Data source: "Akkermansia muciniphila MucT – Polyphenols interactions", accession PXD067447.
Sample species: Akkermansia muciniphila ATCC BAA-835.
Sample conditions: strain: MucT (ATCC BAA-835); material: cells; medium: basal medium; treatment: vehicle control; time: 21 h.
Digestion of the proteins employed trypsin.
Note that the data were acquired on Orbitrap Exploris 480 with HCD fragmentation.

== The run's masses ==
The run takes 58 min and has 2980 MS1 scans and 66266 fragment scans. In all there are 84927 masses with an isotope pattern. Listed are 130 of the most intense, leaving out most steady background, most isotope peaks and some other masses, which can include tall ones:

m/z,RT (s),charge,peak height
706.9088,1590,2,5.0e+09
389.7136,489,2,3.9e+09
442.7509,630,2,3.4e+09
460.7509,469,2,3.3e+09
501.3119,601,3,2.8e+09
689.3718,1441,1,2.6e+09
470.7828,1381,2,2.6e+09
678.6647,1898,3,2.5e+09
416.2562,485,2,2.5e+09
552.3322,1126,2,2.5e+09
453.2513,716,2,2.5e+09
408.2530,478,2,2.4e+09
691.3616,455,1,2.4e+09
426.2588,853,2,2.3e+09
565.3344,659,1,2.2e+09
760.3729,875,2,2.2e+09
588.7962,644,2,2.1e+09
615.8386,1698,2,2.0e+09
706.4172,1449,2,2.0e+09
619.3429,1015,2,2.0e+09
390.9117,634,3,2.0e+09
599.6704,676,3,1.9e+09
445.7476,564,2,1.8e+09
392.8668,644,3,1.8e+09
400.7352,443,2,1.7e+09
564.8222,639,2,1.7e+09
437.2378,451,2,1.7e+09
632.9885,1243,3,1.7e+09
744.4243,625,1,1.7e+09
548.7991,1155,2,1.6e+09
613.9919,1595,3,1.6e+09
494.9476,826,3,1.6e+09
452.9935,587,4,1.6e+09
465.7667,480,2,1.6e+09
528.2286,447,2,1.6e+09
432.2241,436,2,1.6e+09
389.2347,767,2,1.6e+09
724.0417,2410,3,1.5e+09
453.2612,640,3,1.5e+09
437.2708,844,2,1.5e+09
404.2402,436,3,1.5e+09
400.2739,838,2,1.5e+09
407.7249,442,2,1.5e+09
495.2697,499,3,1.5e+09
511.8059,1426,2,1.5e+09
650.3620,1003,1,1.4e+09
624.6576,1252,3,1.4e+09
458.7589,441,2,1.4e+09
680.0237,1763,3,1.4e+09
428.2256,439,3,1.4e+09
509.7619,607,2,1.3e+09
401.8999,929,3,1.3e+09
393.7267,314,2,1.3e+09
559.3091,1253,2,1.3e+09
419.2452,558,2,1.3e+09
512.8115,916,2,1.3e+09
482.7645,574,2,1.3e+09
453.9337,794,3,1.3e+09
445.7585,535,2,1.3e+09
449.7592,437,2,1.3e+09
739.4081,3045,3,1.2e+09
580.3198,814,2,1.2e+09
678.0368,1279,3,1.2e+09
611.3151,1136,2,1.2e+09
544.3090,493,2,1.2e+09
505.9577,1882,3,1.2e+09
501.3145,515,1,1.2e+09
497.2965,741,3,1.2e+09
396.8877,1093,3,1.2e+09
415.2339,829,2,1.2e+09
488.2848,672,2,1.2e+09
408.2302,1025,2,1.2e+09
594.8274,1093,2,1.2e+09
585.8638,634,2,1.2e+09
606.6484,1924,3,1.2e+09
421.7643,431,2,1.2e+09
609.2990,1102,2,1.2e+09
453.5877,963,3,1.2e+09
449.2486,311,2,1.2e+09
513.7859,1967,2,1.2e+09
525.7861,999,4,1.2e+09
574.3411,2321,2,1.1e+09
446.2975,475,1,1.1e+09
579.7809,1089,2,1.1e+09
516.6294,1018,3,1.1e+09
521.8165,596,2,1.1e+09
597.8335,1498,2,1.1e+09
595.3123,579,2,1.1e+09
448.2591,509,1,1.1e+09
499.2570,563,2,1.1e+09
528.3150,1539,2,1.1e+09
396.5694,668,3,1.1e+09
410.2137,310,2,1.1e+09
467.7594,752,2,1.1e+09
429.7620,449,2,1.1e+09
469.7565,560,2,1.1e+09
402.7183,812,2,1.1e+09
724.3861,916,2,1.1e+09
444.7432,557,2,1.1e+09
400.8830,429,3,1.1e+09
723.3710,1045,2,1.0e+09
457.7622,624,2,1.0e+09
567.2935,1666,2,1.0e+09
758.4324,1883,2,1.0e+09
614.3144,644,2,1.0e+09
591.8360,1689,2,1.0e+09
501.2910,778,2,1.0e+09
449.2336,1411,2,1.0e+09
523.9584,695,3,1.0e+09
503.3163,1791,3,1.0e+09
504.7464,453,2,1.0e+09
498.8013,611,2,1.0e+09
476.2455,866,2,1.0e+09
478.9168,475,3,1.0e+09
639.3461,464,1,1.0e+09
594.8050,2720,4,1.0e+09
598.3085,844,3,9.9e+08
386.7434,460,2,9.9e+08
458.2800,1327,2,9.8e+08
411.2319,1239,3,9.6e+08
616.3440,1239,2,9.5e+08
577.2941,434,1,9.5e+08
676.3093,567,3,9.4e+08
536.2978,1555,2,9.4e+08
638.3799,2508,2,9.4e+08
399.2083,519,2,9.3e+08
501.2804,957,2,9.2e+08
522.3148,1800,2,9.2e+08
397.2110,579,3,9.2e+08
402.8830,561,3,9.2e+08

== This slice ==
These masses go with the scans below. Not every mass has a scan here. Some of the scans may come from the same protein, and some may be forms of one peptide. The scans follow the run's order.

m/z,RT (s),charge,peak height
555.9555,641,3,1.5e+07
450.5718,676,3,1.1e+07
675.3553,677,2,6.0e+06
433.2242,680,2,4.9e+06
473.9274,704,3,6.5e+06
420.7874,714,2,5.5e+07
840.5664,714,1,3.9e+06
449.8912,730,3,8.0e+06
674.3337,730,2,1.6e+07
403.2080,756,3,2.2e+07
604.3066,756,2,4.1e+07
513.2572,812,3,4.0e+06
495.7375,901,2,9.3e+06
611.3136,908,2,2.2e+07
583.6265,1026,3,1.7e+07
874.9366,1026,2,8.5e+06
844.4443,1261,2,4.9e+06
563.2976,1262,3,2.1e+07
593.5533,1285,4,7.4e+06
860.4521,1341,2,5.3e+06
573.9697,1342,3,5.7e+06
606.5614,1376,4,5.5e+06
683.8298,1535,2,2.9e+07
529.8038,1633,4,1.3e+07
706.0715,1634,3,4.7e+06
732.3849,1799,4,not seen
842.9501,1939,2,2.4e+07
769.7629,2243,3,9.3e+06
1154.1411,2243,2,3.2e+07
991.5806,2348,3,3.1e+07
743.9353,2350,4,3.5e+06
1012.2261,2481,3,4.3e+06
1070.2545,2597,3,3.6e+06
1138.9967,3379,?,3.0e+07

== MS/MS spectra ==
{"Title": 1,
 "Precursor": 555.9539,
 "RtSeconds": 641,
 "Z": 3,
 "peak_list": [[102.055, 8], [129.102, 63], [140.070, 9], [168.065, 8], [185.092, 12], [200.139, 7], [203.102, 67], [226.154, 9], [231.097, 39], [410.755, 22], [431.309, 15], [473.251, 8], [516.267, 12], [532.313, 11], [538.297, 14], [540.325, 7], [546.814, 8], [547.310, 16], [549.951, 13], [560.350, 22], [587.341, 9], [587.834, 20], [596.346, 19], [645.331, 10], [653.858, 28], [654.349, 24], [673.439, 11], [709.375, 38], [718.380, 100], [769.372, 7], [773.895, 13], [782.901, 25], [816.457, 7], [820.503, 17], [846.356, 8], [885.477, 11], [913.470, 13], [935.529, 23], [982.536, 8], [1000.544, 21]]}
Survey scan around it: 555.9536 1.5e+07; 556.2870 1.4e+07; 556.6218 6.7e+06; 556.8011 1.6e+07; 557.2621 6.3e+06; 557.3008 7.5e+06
Suggested sequence: TEEDQKDFLEKRK, probability 0.99
Fragment annotation:
102.055,Imm-E
129.102,y1-H2O
203.102,a2
231.097,b2
410.755,y6++
431.309,y3
532.313,y8++
549.951,precursor-H2O+++
560.350,y4
587.341,y9-H2O++
587.834,y9-NH3++
596.346,y9++
653.858,y10++
673.439,y5
709.375,y11-H2O++
718.380,y11++
773.895,y12-H2O++
782.901,y12++
820.503,y6
935.529,y7

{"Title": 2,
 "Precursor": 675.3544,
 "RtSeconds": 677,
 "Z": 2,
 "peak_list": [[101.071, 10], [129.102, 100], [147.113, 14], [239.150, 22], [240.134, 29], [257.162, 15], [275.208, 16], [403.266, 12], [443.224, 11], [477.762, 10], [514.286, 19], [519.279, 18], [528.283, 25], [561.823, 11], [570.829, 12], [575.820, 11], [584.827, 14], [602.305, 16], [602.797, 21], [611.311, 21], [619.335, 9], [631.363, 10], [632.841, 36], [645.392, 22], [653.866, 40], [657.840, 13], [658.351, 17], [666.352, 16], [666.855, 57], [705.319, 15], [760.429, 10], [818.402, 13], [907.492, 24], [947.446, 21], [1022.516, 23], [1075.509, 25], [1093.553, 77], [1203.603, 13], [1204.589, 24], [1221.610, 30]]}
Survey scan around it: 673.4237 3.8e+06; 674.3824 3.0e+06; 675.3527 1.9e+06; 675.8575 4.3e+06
Suggested sequence: KQADFDLEQKK, probability 0.90
Fragment annotation:
101.071,Imm-Q
129.102,y1-H2O
147.113,y1
239.150,b2-H2O
240.134,b2-NH3
257.162,b2
275.208,y2
403.266,y3
443.224,b4
602.305,b10++
602.797,y10-NH3++
611.311,y10++
645.392,y5
666.352,precursor-H2O++
705.319,b6
760.429,y6
818.402,b7
907.492,y7
947.446,b8
1022.516,y8
1075.509,b9
1093.553,y9
1203.603,b10
1204.589,y10-NH3
1221.610,y10

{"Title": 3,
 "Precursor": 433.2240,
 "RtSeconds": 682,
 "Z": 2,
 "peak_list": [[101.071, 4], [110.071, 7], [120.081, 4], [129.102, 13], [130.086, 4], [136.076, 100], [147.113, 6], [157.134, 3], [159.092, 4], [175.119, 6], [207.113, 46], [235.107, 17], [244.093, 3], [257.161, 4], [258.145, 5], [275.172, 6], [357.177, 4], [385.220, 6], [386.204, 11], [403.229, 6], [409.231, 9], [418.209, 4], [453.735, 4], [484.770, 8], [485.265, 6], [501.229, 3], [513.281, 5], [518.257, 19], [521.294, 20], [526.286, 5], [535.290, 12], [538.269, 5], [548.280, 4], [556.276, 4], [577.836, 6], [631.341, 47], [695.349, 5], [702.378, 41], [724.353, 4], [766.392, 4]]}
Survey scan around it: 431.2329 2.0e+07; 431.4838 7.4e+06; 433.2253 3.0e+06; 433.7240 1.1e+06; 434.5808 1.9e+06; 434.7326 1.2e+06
Suggested sequence: YALDQQK, probability 0.99
Fragment annotation:
101.071,Imm-Q
129.102,y1-H2O
130.086,y1-NH3
136.076,Imm-Y
147.113,y1
207.113,a2
235.107,b2
244.093,int. DQ
257.161,y2-H2O
258.145,y2-NH3
275.172,y2
357.177,int. LDQ
385.220,y3-H2O
386.204,y3-NH3
403.229,y3
501.229,y4-NH3
518.257,y4
631.341,y5
702.378,y6

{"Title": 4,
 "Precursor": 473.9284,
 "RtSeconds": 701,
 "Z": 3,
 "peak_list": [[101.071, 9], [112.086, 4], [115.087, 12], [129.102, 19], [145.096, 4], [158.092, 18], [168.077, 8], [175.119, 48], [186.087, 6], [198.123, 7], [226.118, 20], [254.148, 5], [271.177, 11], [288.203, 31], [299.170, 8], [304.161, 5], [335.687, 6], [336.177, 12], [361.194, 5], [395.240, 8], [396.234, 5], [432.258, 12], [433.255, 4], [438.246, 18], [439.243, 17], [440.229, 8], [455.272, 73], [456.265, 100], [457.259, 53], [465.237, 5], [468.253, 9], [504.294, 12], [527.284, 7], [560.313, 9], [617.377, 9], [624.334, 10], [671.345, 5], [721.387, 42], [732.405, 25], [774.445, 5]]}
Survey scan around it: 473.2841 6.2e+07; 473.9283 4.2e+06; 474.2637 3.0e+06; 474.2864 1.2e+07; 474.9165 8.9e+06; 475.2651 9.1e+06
Suggested sequence: LRYALDQQKER, probability 0.99
Fragment annotation:
101.071,Imm-Q
112.086,Imm-R-NH3
158.092,y1-NH3
175.119,y1
304.161,y2
335.687,y5-H2O++
336.177,y5-NH3++
432.258,y3
433.255,b3
468.253,precursor-NH3+++
504.294,b4
560.313,y4
617.377,b5
671.345,y5-NH3
732.405,b6

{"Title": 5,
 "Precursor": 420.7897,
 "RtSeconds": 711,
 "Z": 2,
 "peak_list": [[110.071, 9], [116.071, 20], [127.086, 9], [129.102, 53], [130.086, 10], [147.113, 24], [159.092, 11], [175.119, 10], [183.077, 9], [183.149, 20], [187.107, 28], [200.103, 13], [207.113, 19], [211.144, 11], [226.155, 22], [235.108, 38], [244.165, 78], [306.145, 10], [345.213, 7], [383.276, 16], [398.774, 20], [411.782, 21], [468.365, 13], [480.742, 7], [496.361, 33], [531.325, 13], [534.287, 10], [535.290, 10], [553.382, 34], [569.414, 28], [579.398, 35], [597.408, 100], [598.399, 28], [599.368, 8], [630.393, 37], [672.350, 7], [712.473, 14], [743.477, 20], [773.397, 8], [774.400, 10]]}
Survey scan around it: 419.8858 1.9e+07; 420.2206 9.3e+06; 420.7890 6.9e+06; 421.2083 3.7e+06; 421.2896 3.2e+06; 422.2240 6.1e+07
Suggested sequence: RIIITPK, probability 0.99
Fragment annotation:
129.102,y1-H2O
130.086,y1-NH3
147.113,y1
226.155,y2-H2O
244.165,y2
345.213,y3
383.276,b3
411.782,precursor-H2O++
468.365,a4
496.361,b4
569.414,a5
579.398,b5-H2O
597.408,b5

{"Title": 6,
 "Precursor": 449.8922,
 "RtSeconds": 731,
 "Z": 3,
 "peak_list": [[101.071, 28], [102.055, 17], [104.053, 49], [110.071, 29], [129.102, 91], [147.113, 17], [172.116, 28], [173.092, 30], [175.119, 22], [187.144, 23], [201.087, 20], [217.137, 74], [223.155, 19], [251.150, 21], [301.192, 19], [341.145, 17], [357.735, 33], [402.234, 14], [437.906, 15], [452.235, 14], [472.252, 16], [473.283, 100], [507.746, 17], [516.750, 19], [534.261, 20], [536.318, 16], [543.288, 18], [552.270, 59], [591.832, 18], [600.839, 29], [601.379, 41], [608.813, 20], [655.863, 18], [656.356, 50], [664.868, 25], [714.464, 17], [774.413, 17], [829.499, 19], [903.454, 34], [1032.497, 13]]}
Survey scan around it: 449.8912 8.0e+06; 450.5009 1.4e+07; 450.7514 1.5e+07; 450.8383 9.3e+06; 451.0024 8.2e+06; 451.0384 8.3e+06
Suggested sequence: MLAEEEERVNK, probability 0.99
Fragment annotation:
102.055,Imm-E
104.053,Imm-M
129.102,y1-H2O
147.113,y1
217.137,a2
452.235,y7++
507.746,y8-H2O++
516.750,y8++
552.270,y9++
608.813,y10++
774.413,y6
903.454,y7
1032.497,y8

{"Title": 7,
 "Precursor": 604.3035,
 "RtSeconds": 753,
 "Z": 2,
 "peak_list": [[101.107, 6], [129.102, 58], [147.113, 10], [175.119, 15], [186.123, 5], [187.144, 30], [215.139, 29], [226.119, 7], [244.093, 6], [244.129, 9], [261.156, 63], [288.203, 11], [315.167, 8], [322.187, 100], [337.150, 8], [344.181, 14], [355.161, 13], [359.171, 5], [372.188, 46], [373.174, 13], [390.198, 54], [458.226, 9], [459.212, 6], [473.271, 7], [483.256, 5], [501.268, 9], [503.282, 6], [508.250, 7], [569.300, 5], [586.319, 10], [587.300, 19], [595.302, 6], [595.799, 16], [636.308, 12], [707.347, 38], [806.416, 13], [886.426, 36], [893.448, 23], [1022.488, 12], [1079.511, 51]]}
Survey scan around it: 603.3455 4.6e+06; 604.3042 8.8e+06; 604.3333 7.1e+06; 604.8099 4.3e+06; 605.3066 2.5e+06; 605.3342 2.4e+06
Suggested sequence: KGESVAQADFR, probability 0.90
Fragment annotation:
101.107,a1
175.119,y1
186.123,b2
315.167,b3
322.187,y2
373.174,int. GESV
473.271,a5
483.256,b5-H2O
501.268,b5
508.250,y4
595.302,precursor-H2O++
595.799,precursor-NH3++
636.308,y5
707.347,y6
806.416,y7
886.426,b9
893.448,y8
1022.488,y9
1079.511,y10

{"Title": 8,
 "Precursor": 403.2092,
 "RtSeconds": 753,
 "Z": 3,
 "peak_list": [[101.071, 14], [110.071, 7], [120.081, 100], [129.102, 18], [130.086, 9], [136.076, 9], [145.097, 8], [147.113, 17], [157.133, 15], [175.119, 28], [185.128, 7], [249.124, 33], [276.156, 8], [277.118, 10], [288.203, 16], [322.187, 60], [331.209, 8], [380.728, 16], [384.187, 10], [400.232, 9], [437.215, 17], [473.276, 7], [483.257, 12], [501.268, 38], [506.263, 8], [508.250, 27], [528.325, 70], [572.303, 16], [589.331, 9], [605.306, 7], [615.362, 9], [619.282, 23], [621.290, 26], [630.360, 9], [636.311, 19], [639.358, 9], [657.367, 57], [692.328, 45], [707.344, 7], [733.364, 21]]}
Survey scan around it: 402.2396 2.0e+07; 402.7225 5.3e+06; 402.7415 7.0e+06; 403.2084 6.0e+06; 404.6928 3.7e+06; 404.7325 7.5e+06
Same neutral mass as scan 7, in a different charge state and at about the same time. Recurring here: scan 7's b5, y1, y2, y4, y5 and y6.
Suggested sequence: KGESVAQADFR, probability 0.99
Fragment annotation:
101.071,Imm-Q
120.081,Imm-F
175.119,y1
322.187,y2
384.187,b4-H2O
437.215,y3
483.257,b5-H2O
501.268,b5
508.250,y4
572.303,b6
619.282,y5-NH3
636.311,y5
707.344,y6

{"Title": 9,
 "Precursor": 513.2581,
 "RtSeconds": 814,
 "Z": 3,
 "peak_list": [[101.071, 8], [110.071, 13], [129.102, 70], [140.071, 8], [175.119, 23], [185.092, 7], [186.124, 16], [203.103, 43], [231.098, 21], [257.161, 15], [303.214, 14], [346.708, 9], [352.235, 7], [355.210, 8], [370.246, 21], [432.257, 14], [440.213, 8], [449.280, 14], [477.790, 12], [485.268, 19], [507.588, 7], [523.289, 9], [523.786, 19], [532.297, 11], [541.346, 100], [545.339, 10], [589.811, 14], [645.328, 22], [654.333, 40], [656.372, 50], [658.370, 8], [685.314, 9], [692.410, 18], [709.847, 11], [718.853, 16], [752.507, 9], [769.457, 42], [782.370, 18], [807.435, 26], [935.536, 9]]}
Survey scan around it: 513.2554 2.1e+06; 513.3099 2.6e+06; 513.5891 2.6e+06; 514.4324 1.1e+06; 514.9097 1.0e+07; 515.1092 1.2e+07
Relative to scan 1, this peptide measures about 128.09 Da lighter. Recurring here: scan 1's b2. Shifted by that mass, divided by the ion's charge: scan 1's y3 to 303.214 (y2 here), y4 to 432.257 (y3 here), y5 to 545.339 (y4 here), y6 to 692.410 (y5 here), y6++ to 346.708 (y5++ here).
Suggested sequence: TEEDQKDFLEKR, probability 0.99
Fragment annotation:
101.071,Imm-Q
175.119,y1
203.103,a2
231.098,b2
303.214,y2
346.708,y5++
432.257,y3
523.289,y8-H2O++
523.786,y8-NH3++
532.297,y8++
545.339,y4
589.811,y9++
645.328,y10-H2O++
654.333,y10++
692.410,y5
709.847,y11-H2O++
718.853,y11++
807.435,y6
935.536,y7
Probably co-isolated: AGKIDPVIGR, 2+, precursor 513.31. Ions: b3 257.161, b4 370.246, b5 485.268, y5 541.346, y6 656.372, y7 769.457

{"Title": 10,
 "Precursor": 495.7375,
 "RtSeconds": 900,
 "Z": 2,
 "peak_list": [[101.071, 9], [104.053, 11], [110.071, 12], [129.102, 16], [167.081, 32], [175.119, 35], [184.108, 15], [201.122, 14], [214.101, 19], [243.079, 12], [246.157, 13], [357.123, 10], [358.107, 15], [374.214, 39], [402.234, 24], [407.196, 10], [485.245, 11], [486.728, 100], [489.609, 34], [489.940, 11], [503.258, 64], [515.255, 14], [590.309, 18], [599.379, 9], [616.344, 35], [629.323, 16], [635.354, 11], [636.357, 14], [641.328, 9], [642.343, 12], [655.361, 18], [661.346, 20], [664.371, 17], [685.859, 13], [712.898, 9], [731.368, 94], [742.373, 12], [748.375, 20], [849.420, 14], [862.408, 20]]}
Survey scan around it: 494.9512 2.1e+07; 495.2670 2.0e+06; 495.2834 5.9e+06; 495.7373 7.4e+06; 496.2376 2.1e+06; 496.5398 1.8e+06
Suggested sequence: QMDLEQAR, probability 0.99
Fragment annotation:
101.071,a1
104.053,Imm-M
175.119,y1
243.079,b2-NH3
246.157,y2
357.123,b3-H2O
358.107,b3-NH3
374.214,y3
485.245,y4-H2O
486.728,precursor-H2O++
503.258,y4
616.344,y5
731.368,y6
862.408,y7

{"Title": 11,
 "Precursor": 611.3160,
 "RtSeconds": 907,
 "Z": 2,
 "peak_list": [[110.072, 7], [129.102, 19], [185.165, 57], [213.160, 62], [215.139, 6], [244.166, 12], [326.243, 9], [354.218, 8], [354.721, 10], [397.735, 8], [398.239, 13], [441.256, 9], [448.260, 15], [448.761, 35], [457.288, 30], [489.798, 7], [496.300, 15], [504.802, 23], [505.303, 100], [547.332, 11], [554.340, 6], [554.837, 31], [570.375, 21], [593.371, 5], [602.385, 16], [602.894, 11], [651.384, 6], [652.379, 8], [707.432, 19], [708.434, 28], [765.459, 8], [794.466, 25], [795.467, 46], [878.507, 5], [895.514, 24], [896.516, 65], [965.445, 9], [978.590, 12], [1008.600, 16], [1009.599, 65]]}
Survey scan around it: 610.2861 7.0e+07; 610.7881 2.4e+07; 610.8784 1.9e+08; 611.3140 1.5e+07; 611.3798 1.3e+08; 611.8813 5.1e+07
Suggested sequence: KQADFDLEQK, probability 0.60
Fragment annotation:
129.102,y1-H2O
965.445,y8
Probably co-isolated: LVLTSHLGRPK, 2+, precursor 610.88. Ions: b2 213.160, y2 244.166, b3 326.243, y4 457.288, y5 570.375, b6 651.384, y6 707.432, y7 794.466, y8 895.514, y9 1008.600

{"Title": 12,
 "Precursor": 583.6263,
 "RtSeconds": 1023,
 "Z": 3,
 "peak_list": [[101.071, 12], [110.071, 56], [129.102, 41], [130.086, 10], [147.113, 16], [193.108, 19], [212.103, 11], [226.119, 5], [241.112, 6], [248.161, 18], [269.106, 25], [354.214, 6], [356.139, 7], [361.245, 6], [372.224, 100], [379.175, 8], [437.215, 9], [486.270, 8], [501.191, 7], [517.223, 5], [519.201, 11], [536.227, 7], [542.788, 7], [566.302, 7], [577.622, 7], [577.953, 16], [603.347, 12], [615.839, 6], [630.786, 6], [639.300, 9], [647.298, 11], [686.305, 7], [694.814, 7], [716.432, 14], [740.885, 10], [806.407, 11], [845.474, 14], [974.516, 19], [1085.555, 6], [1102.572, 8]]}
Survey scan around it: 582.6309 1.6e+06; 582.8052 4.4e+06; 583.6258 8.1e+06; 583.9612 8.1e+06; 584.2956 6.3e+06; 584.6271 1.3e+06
Suggested sequence: HMSYKQEELNQLTK, probability 0.99
Fragment annotation:
101.071,Imm-Q
110.071,Imm-H
129.102,y1-H2O
130.086,y1-NH3
147.113,y1
241.112,a2
248.161,y2
269.106,b2
356.139,b3
361.245,y3
379.175,b6-H2O++
501.191,b4-H2O
517.223,b8++
519.201,b4
542.788,y9-H2O++
577.622,precursor-H2O+++
577.953,precursor-NH3+++
603.347,y5
615.839,y10++
630.786,b10++
647.298,b5
686.305,b11-NH3++
694.814,b11++
716.432,y6
740.885,y12++
806.407,y13++
845.474,y7
974.516,y8
1085.555,y9-NH3
1102.572,y9

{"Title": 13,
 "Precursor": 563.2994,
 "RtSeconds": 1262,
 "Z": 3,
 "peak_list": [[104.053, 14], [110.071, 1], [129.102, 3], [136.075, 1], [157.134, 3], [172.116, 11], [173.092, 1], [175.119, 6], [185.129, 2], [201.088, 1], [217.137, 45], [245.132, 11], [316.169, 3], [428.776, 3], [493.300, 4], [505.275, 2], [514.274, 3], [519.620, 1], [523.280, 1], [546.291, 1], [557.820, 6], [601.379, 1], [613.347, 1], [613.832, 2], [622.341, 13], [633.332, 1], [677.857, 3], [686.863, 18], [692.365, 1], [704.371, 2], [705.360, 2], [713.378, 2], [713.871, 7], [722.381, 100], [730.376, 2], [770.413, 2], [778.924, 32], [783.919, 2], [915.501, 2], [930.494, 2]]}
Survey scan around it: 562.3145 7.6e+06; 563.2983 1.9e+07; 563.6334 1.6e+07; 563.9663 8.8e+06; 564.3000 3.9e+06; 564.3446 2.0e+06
Compared with scan 6, the neutral mass is about 340.22 Da heavier. Shifted by that mass, divided by the ion's charge: that scan's y7++ to 622.341 (y10++ here), y8++ to 686.863 (y11++ here), y9++ to 722.381 (y12++ here), y10++ to 778.924 (y13++ here).
Suggested sequence: MLAEEEERVNKALR, probability 0.99
Fragment annotation:
104.053,Imm-M
157.134,int. LA-CO
173.092,int. AE-CO
175.119,y1
185.129,int. LA
201.088,int. AE
217.137,a2
245.132,b2
316.169,b3
428.776,y7++
493.300,y8++
519.620,y13+++
557.820,y9++
601.379,y5
613.832,y10-NH3++
622.341,y10++
677.857,y11-H2O++
686.863,y11++
713.378,y12-H2O++
713.871,y12-NH3++
722.381,y12++
770.413,y13-NH3++
778.924,y13++

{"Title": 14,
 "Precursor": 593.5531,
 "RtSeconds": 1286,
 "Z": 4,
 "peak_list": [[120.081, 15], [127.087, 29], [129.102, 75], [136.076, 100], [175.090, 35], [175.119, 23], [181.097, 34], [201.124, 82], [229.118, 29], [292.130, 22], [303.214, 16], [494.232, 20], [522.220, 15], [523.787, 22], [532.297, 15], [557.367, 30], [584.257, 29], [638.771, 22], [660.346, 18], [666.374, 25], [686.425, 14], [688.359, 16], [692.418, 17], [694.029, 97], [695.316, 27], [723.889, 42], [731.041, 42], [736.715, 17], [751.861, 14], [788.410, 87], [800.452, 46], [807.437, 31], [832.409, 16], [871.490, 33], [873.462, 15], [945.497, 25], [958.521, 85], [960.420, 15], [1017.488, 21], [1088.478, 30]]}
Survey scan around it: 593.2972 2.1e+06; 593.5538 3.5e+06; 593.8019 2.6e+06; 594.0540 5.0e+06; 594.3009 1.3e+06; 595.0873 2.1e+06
Compared with scan 9, the neutral mass is about 833.43 Da heavier. Recurring here: scan 9's y1, y2, y6 and y8++.
Suggested sequence: YQTALTRTEEDQKDFLEKR, probability 0.90
Fragment annotation:
120.081,Imm-F
136.076,Imm-Y
175.119,y1
292.130,b2
303.214,y2
523.787,y8-NH3++
532.297,y8++
660.346,y16+++
694.029,y17+++
736.715,y18+++
807.437,y6
945.497,y15-H2O++
Probably co-isolated: DLSANEPITVK, 2+, precursor 593.82. Ions: b2 229.118, y5 557.367, y7 800.452, y8 871.490, y9 958.521

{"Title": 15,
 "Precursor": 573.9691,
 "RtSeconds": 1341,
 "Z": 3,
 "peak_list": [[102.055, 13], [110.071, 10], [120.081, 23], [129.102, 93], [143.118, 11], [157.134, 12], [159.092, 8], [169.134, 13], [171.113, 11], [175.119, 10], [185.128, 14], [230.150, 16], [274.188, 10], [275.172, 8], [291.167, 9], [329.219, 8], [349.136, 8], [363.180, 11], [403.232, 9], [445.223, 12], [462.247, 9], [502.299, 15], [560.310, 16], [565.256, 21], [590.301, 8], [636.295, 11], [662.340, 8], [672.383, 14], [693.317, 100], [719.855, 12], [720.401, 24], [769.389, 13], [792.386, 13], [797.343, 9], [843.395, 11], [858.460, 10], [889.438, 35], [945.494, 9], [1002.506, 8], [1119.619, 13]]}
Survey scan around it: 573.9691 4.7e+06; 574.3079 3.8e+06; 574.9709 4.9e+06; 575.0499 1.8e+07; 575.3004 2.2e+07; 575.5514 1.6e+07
Suggested sequence: LKNELGESEFAVQGAK, probability 0.90
Fragment annotation:
102.055,Imm-E
120.081,Imm-F
129.102,y1-H2O
275.172,y3
291.167,b5-NH3++
403.232,y4
502.299,y5
720.401,y7

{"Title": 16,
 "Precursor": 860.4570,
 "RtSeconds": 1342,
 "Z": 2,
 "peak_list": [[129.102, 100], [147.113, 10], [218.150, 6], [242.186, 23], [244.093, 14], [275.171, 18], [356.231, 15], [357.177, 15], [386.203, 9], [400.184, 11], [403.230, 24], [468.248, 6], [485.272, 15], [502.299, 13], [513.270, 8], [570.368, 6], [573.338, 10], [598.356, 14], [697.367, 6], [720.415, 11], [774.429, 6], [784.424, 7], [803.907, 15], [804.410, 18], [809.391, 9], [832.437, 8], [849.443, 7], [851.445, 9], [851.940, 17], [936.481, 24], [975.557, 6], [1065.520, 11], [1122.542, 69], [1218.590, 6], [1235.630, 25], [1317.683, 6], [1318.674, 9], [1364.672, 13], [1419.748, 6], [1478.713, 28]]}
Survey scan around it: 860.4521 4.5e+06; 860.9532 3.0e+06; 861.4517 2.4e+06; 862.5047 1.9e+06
The same neutral mass as scan 15, at another charge and at about the same time. The peaks in common include that scan's y3, y4 and y5.
Suggested sequence: LKNELGESEFAVQGAK, probability 0.90
Fragment annotation:
129.102,y1-H2O
147.113,y1
218.150,y2
242.186,b2
244.093,int. NE
275.171,y3
356.231,b3
357.177,int. NEL
386.203,y4-NH3
403.230,y4
468.248,b4-NH3
485.272,b4
502.299,y5
573.338,y6
598.356,b5
784.424,b7
803.907,y15++
804.410,y15++ 13C
849.443,y8
851.445,precursor-H2O++
851.940,precursor-NH3++
936.481,y9
1065.520,y10
1122.542,y11
1218.590,b11
1235.630,y12
1364.672,y13
1478.713,y14

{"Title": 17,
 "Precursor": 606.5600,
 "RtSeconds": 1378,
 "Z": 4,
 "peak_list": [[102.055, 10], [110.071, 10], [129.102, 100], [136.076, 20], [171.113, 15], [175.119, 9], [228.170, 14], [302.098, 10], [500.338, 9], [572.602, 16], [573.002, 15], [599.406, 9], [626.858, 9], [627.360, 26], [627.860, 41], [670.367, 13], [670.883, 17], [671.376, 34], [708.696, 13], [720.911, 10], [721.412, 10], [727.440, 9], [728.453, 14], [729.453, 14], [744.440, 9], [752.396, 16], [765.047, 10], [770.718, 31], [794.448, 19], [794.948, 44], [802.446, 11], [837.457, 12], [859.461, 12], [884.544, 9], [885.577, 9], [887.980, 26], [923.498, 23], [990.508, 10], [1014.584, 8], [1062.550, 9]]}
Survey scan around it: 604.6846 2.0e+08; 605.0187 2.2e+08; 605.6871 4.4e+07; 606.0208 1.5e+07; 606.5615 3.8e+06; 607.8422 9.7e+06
Suggested sequence: LGEDYATAVKEKQMDLEQARK, probability 0.99
Fragment annotation:
102.055,Imm-E
129.102,y1-H2O
136.076,Imm-Y
171.113,b2
302.098,int. GED
670.367,y17+++
708.696,y18+++
744.440,y6
752.396,y12++
770.718,y20+++
837.457,y14++
859.461,y7
887.980,y15++
923.498,y16++
990.508,y8
1062.550,y18++

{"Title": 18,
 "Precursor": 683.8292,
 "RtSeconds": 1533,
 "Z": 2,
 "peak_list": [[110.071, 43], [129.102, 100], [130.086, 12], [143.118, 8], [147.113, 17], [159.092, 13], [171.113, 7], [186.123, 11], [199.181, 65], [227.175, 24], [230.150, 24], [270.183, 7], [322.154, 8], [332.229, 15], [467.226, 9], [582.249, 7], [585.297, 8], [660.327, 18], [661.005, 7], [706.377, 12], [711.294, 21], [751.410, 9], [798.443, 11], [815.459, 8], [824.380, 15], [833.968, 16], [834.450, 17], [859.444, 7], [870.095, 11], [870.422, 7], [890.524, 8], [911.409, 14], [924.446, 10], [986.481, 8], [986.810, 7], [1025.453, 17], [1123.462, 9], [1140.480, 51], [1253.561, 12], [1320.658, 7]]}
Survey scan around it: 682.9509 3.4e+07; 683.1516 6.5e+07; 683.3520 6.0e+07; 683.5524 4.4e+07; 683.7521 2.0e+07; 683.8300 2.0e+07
Suggested sequence: ILDNSIEDYER, probability 0.99
Fragment annotation:
199.181,a2
227.175,b2
467.226,y3
582.249,y4
711.294,y5
824.380,y6
911.409,y7
1025.453,y8
1123.462,y9-NH3
1140.480,y9
1253.561,y10

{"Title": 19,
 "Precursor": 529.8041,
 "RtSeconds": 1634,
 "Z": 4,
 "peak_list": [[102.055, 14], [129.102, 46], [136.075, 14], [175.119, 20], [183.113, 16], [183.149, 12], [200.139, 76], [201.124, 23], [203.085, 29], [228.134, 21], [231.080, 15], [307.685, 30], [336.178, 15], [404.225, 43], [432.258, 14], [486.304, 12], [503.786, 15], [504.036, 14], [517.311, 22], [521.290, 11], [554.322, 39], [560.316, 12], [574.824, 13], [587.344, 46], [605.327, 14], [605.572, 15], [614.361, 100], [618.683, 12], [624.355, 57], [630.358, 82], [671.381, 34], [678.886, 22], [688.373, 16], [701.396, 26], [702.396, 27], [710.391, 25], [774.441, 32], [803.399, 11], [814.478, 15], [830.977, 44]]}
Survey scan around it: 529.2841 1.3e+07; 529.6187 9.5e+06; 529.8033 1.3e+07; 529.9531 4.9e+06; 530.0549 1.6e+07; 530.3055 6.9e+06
Against scan 4, this peptide measures about 696.42 Da heavier. Shared peaks include scan 4's y1, y3 and y4.
Suggested sequence: NLEVLKLRYALDQQKER, probability 0.99
Fragment annotation:
102.055,Imm-E
136.075,Imm-Y
175.119,y1
200.139,a2
228.134,b2
336.178,y5-NH3++
432.258,y3
554.322,y13+++
560.316,y4
587.344,y14+++
630.358,y15+++
688.373,y5
710.391,y11++
774.441,y12++
803.399,y6
830.977,y13++

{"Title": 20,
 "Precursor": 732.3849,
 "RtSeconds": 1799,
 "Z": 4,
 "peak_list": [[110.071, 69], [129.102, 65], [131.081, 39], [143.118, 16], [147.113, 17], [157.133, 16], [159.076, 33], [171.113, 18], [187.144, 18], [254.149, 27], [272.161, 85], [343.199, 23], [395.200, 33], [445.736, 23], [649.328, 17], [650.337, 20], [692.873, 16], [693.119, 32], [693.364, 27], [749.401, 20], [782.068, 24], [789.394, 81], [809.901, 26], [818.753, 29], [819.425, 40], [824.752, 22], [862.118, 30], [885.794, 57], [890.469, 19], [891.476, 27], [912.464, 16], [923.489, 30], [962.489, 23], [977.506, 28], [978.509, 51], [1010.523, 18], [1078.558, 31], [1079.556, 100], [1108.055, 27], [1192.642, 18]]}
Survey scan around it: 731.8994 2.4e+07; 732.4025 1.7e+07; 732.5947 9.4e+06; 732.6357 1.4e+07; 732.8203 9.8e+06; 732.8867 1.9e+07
Suggested sequence: SALALQKYQTALTRTEEDQKDFLEK, probability 0.90
Fragment annotation:
129.102,y1-H2O
131.081,a2
147.113,y1
159.076,b2
254.149,b3-H2O
272.161,b3
343.199,b4
445.736,y7-NH3++
692.873,y23++++
693.119,y23++++ 13C
693.364,y23++++ 13C2
862.118,y21+++
885.794,y22+++
890.469,y7-NH3
923.489,y23+++
962.489,y16++
1010.523,b18++
1108.055,y18++

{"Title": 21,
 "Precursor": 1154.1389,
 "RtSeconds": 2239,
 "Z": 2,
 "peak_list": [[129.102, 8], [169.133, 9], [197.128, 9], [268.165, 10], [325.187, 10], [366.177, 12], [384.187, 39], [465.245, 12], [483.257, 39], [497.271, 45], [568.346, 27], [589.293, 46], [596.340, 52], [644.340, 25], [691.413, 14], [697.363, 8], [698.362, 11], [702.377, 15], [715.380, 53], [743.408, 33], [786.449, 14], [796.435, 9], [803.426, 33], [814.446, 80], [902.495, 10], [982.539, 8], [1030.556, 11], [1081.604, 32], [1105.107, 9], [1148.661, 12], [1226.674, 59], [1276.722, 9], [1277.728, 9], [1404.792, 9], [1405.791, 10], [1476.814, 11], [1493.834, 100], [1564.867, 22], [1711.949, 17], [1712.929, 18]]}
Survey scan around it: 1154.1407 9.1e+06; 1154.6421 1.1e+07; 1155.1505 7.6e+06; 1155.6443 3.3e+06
Suggested sequence: VPASQIFAPGLPVQVTIKDQQA, probability 0.99
Fragment annotation:
169.133,a2
197.128,b2
268.165,b3
325.187,int. PVQ
384.187,int. PASQ
465.245,b5-H2O
483.257,b5
497.271,int. PASQI
568.346,a6
589.293,y5
596.340,b6
644.340,int. PASQIF
702.377,y6
743.408,b7
786.449,a8
796.435,b8-H2O
803.426,y7
814.446,b8
902.495,y8
1030.556,y9
1081.604,b11
1226.674,y11
1277.728,b13
1405.791,b14
1476.814,y14-NH3
1493.834,y14
1564.867,y15
1711.949,y16

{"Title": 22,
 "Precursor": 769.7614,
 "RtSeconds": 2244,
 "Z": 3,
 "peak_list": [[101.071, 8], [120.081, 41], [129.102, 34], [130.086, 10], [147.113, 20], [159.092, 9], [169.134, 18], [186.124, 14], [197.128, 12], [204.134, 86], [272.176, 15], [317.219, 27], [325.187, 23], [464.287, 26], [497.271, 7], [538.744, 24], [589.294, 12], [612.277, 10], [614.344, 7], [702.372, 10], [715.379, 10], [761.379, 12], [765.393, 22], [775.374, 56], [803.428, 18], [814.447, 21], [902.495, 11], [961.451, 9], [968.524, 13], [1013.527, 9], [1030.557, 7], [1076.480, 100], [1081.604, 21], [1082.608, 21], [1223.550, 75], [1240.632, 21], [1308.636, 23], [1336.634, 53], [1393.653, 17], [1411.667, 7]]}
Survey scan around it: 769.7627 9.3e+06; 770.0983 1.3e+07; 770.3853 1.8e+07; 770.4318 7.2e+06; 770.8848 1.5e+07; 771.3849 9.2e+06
The same neutral mass as scan 21, in a different charge state and at about the same time. Recurring here: scan 21's b2, b8, b11, y5, y6, y7, y8 and y9.
Suggested sequence: VPASQIFAPGLPVQVTIKDQQA, probability 0.90
Fragment annotation:
101.071,Imm-Q
120.081,Imm-F
169.134,a2
197.128,b2
325.187,int. PVQ
497.271,int. PASQI
589.294,y5
702.372,y6
803.428,y7
814.447,b8
902.495,y8
968.524,b10
1013.527,y9-NH3
1030.557,y9
1081.604,b11
1082.608,b11 13C
Probably co-isolated: GGIREFDWDFIGK, 2+, precursor 770.39. Ions: y1 147.113, y2 204.134, y3 317.219, y4 464.287, y6 765.393, b7 775.374, b8 961.451, b9 1076.480, b10 1223.550, b11 1336.634, b12 1393.653

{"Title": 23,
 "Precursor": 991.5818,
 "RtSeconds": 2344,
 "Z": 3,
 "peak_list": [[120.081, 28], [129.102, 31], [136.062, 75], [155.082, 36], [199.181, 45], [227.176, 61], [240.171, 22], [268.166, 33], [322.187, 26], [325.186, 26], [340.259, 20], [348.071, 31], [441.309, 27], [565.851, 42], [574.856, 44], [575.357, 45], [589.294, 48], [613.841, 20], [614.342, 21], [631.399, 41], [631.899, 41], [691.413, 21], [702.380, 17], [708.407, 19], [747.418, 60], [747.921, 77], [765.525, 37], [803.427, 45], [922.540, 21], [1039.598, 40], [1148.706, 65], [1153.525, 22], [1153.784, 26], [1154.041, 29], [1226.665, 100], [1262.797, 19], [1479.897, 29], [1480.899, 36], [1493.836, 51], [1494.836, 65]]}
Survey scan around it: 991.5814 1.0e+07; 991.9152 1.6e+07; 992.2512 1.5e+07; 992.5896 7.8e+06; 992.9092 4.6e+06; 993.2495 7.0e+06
Compared with scan 21, the neutral mass is about 665.46 Da heavier. Recurring here: scan 21's y5, y6, y7, y11 and y14. Shifted by that mass: scan 21's b5 to 1148.706 (b11 here), b8 to 1479.897 (b14 here).
Suggested sequence: IIITPKVPASQIFAPGLPVQVTIKDQQA, probability 0.90
Fragment annotation:
120.081,Imm-F
155.082,int. PG
199.181,a2
227.176,b2
268.166,int. VPA
325.186,int. PVQ
340.259,b3
441.309,b4
565.851,b11-H2O++
574.856,b11++
575.357,b11++ 13C
589.294,y5
613.841,y11++
614.342,y11++ 13C
631.399,b12++
631.899,b12++ 13C
702.380,y6
747.418,y14++
747.921,y14++ 13C
765.525,b7
803.427,y7
1148.706,b11
1226.665,y11
1479.897,b14
1480.899,b14 13C
1493.836,y14
1494.836,y14 13C

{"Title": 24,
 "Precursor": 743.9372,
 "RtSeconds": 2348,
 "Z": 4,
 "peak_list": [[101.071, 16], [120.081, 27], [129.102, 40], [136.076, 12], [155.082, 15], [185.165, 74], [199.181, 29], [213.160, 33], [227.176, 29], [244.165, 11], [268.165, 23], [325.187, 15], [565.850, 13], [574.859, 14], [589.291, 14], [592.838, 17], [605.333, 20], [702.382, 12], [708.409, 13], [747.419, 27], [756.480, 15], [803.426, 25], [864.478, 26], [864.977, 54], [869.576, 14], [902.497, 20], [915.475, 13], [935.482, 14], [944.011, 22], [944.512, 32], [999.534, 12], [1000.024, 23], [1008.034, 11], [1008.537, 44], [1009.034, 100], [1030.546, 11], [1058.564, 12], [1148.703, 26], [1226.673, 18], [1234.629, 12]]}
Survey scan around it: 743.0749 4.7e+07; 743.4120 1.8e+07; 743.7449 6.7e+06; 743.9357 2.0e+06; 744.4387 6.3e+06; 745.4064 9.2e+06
Same neutral mass as scan 23, at another charge and at about the same time. Recurring here: that scan's b2, b11, b11++, y5, y6, y7, y11 and y14++.
Suggested sequence: IIITPKVPASQIFAPGLPVQVTIKDQQA, probability 0.90
Fragment annotation:
101.071,Imm-Q
120.081,Imm-F
199.181,a2
227.176,b2
268.165,int. VPA
325.187,int. PVQ
565.850,b11-H2O++
574.859,b11++
589.291,y5
605.333,y11-NH3++
702.382,y6
747.419,y14++
803.426,y7
902.497,y8
1030.546,y9
1148.703,b11
1226.673,y11

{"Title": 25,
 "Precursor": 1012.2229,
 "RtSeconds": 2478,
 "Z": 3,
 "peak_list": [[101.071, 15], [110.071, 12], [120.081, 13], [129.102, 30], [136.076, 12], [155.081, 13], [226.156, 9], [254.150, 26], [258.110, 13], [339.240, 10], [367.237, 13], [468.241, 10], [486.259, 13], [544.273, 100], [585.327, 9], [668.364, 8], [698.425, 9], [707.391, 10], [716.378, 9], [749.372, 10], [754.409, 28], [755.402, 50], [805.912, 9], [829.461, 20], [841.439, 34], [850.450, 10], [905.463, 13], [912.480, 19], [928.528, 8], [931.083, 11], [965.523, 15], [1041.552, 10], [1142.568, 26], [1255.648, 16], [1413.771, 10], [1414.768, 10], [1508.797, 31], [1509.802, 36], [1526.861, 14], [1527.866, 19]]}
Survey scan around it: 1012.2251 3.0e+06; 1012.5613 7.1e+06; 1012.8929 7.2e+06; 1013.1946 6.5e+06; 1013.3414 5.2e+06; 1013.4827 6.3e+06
Suggested sequence: VGETVVIKITNMQIPGVITEASPIPGADGK, probability 0.90
Fragment annotation:
101.071,Imm-Q
129.102,a2
155.081,int. PG
254.150,int. PGV
367.237,int. IPGV
468.241,b5-H2O
486.259,b5
544.273,y6
585.327,b6
707.391,b13++
754.409,y8
841.439,y9
912.480,y10
1142.568,y12
1255.648,y13
1413.771,b13
1414.768,b13 13C
1508.797,y16
1509.802,y16 13C
1526.861,b14
1527.866,b14 13C

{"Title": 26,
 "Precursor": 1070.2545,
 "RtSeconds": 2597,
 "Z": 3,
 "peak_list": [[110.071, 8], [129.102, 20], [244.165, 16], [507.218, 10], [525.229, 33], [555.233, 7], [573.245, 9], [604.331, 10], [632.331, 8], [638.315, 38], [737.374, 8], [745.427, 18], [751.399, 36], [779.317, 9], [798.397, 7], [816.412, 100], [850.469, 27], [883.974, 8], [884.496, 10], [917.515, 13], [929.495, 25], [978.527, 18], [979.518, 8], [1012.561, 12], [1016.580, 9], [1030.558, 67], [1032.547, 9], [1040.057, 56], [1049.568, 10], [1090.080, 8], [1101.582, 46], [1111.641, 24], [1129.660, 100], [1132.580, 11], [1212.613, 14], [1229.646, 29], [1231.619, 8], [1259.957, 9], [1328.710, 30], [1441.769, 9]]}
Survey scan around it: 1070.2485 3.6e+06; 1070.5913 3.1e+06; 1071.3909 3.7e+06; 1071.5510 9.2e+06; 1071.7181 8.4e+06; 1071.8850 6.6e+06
Suggested sequence: LGAFDKIATIVPPDSELIVQATLPDSTATPK, probability 0.85
Fragment annotation:
129.102,y1-H2O
244.165,y2
604.331,y6
632.331,b6
745.427,b7
798.397,y8-H2O
816.412,y8
884.496,b17++
917.515,b9
929.495,y9
1030.558,y10
1090.080,y21++
1101.582,y11
1111.641,b11-H2O
1129.660,b11
1212.613,y12-NH3
1229.646,y12
1328.710,y13
1441.769,y14

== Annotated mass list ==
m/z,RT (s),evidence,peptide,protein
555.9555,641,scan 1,TEEDQKDFLEKRK,HlyD family efflux transporter periplasmic adaptor subunit (B2UPZ6)
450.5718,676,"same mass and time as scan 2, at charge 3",KQADFDLEQKK,HlyD family efflux transporter periplasmic adaptor subunit (B2UPZ6)
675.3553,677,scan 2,KQADFDLEQKK,HlyD family efflux transporter periplasmic adaptor subunit (B2UPZ6)
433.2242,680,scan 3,YALDQQK,HlyD family efflux transporter periplasmic adaptor subunit (B2UPZ6)
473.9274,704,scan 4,LRYALDQQKER,HlyD family efflux transporter periplasmic adaptor subunit (B2UPZ6)
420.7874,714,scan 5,RIIITPK,HlyD family efflux transporter periplasmic adaptor subunit (B2UPZ6)
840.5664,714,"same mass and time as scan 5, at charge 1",RIIITPK,HlyD family efflux transporter periplasmic adaptor subunit (B2UPZ6)
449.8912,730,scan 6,MLAEEEERVNK,HlyD family efflux transporter periplasmic adaptor subunit (B2UPZ6)
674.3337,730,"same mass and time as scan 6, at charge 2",MLAEEEERVNK,HlyD family efflux transporter periplasmic adaptor subunit (B2UPZ6)
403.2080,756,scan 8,KGESVAQADFR,HlyD family efflux transporter periplasmic adaptor subunit (B2UPZ6)
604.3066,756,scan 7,KGESVAQADFR,HlyD family efflux transporter periplasmic adaptor subunit (B2UPZ6)
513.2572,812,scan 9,TEEDQKDFLEKR,HlyD family efflux transporter periplasmic adaptor subunit (B2UPZ6)
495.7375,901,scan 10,QMDLEQAR,HlyD family efflux transporter periplasmic adaptor subunit (B2UPZ6)
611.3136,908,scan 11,KQADFDLEQK (uncertain),"HlyD family efflux transporter periplasmic adaptor subunit (B2UPZ6), if the peptide is right"
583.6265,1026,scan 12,HMSYKQEELNQLTK,HlyD family efflux transporter periplasmic adaptor subunit (B2UPZ6)
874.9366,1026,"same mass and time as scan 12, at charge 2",HMSYKQEELNQLTK,HlyD family efflux transporter periplasmic adaptor subunit (B2UPZ6)
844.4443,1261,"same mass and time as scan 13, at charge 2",MLAEEEERVNKALR,HlyD family efflux transporter periplasmic adaptor subunit (B2UPZ6)
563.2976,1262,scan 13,MLAEEEERVNKALR,HlyD family efflux transporter periplasmic adaptor subunit (B2UPZ6)
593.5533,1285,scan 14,YQTALTRTEEDQKDFLEKR,HlyD family efflux transporter periplasmic adaptor subunit (B2UPZ6)
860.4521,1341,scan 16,LKNELGESEFAVQGAK,HlyD family efflux transporter periplasmic adaptor subunit (B2UPZ6)
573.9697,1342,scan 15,LKNELGESEFAVQGAK,HlyD family efflux transporter periplasmic adaptor subunit (B2UPZ6)
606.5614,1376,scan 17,LGEDYATAVKEKQMDLEQARK,HlyD family efflux transporter periplasmic adaptor subunit (B2UPZ6)
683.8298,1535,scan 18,ILDNSIEDYER,HlyD family efflux transporter periplasmic adaptor subunit (B2UPZ6)
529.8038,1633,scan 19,NLEVLKLRYALDQQKER,HlyD family efflux transporter periplasmic adaptor subunit (B2UPZ6)
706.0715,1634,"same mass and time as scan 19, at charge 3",NLEVLKLRYALDQQKER,HlyD family efflux transporter periplasmic adaptor subunit (B2UPZ6)
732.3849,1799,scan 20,SALALQKYQTALTRTEEDQKDFLEK,HlyD family efflux transporter periplasmic adaptor subunit (B2UPZ6)
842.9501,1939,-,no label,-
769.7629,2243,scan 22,VPASQIFAPGLPVQVTIKDQQA,HlyD family efflux transporter periplasmic adaptor subunit (B2UPZ6)
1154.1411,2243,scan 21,VPASQIFAPGLPVQVTIKDQQA,HlyD family efflux transporter periplasmic adaptor subunit (B2UPZ6)
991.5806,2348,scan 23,IIITPKVPASQIFAPGLPVQVTIKDQQA,HlyD family efflux transporter periplasmic adaptor subunit (B2UPZ6)
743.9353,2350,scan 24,IIITPKVPASQIFAPGLPVQVTIKDQQA,HlyD family efflux transporter periplasmic adaptor subunit (B2UPZ6)
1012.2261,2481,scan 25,VGETVVIKITNMQIPGVITEASPIPGADGK,HlyD family efflux transporter periplasmic adaptor subunit (B2UPZ6)
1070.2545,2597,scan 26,LGAFDKIATIVPPDSELIVQATLPDSTATPK,HlyD family efflux transporter periplasmic adaptor subunit (B2UPZ6) (or a close relative)
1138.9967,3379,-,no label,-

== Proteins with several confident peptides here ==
- Scans 1, 2, 3, 4, 5, 6, 7, 8, 9, 10, 12, 13, 14, 15, 16, 17, 18, 19, 20, 21, 22, 23, 24, 25 and 26: 21 peptides of HlyD family efflux transporter periplasmic adaptor subunit (Amuc_0694, B2UPZ6). These scans cover residues 64-85, 91-134, 137-164, 183-198, 212-242, 304-364 and 366-394 of its 394 residues. 1 of the peptides could also come from a close relative. Scan 11 may belong here too.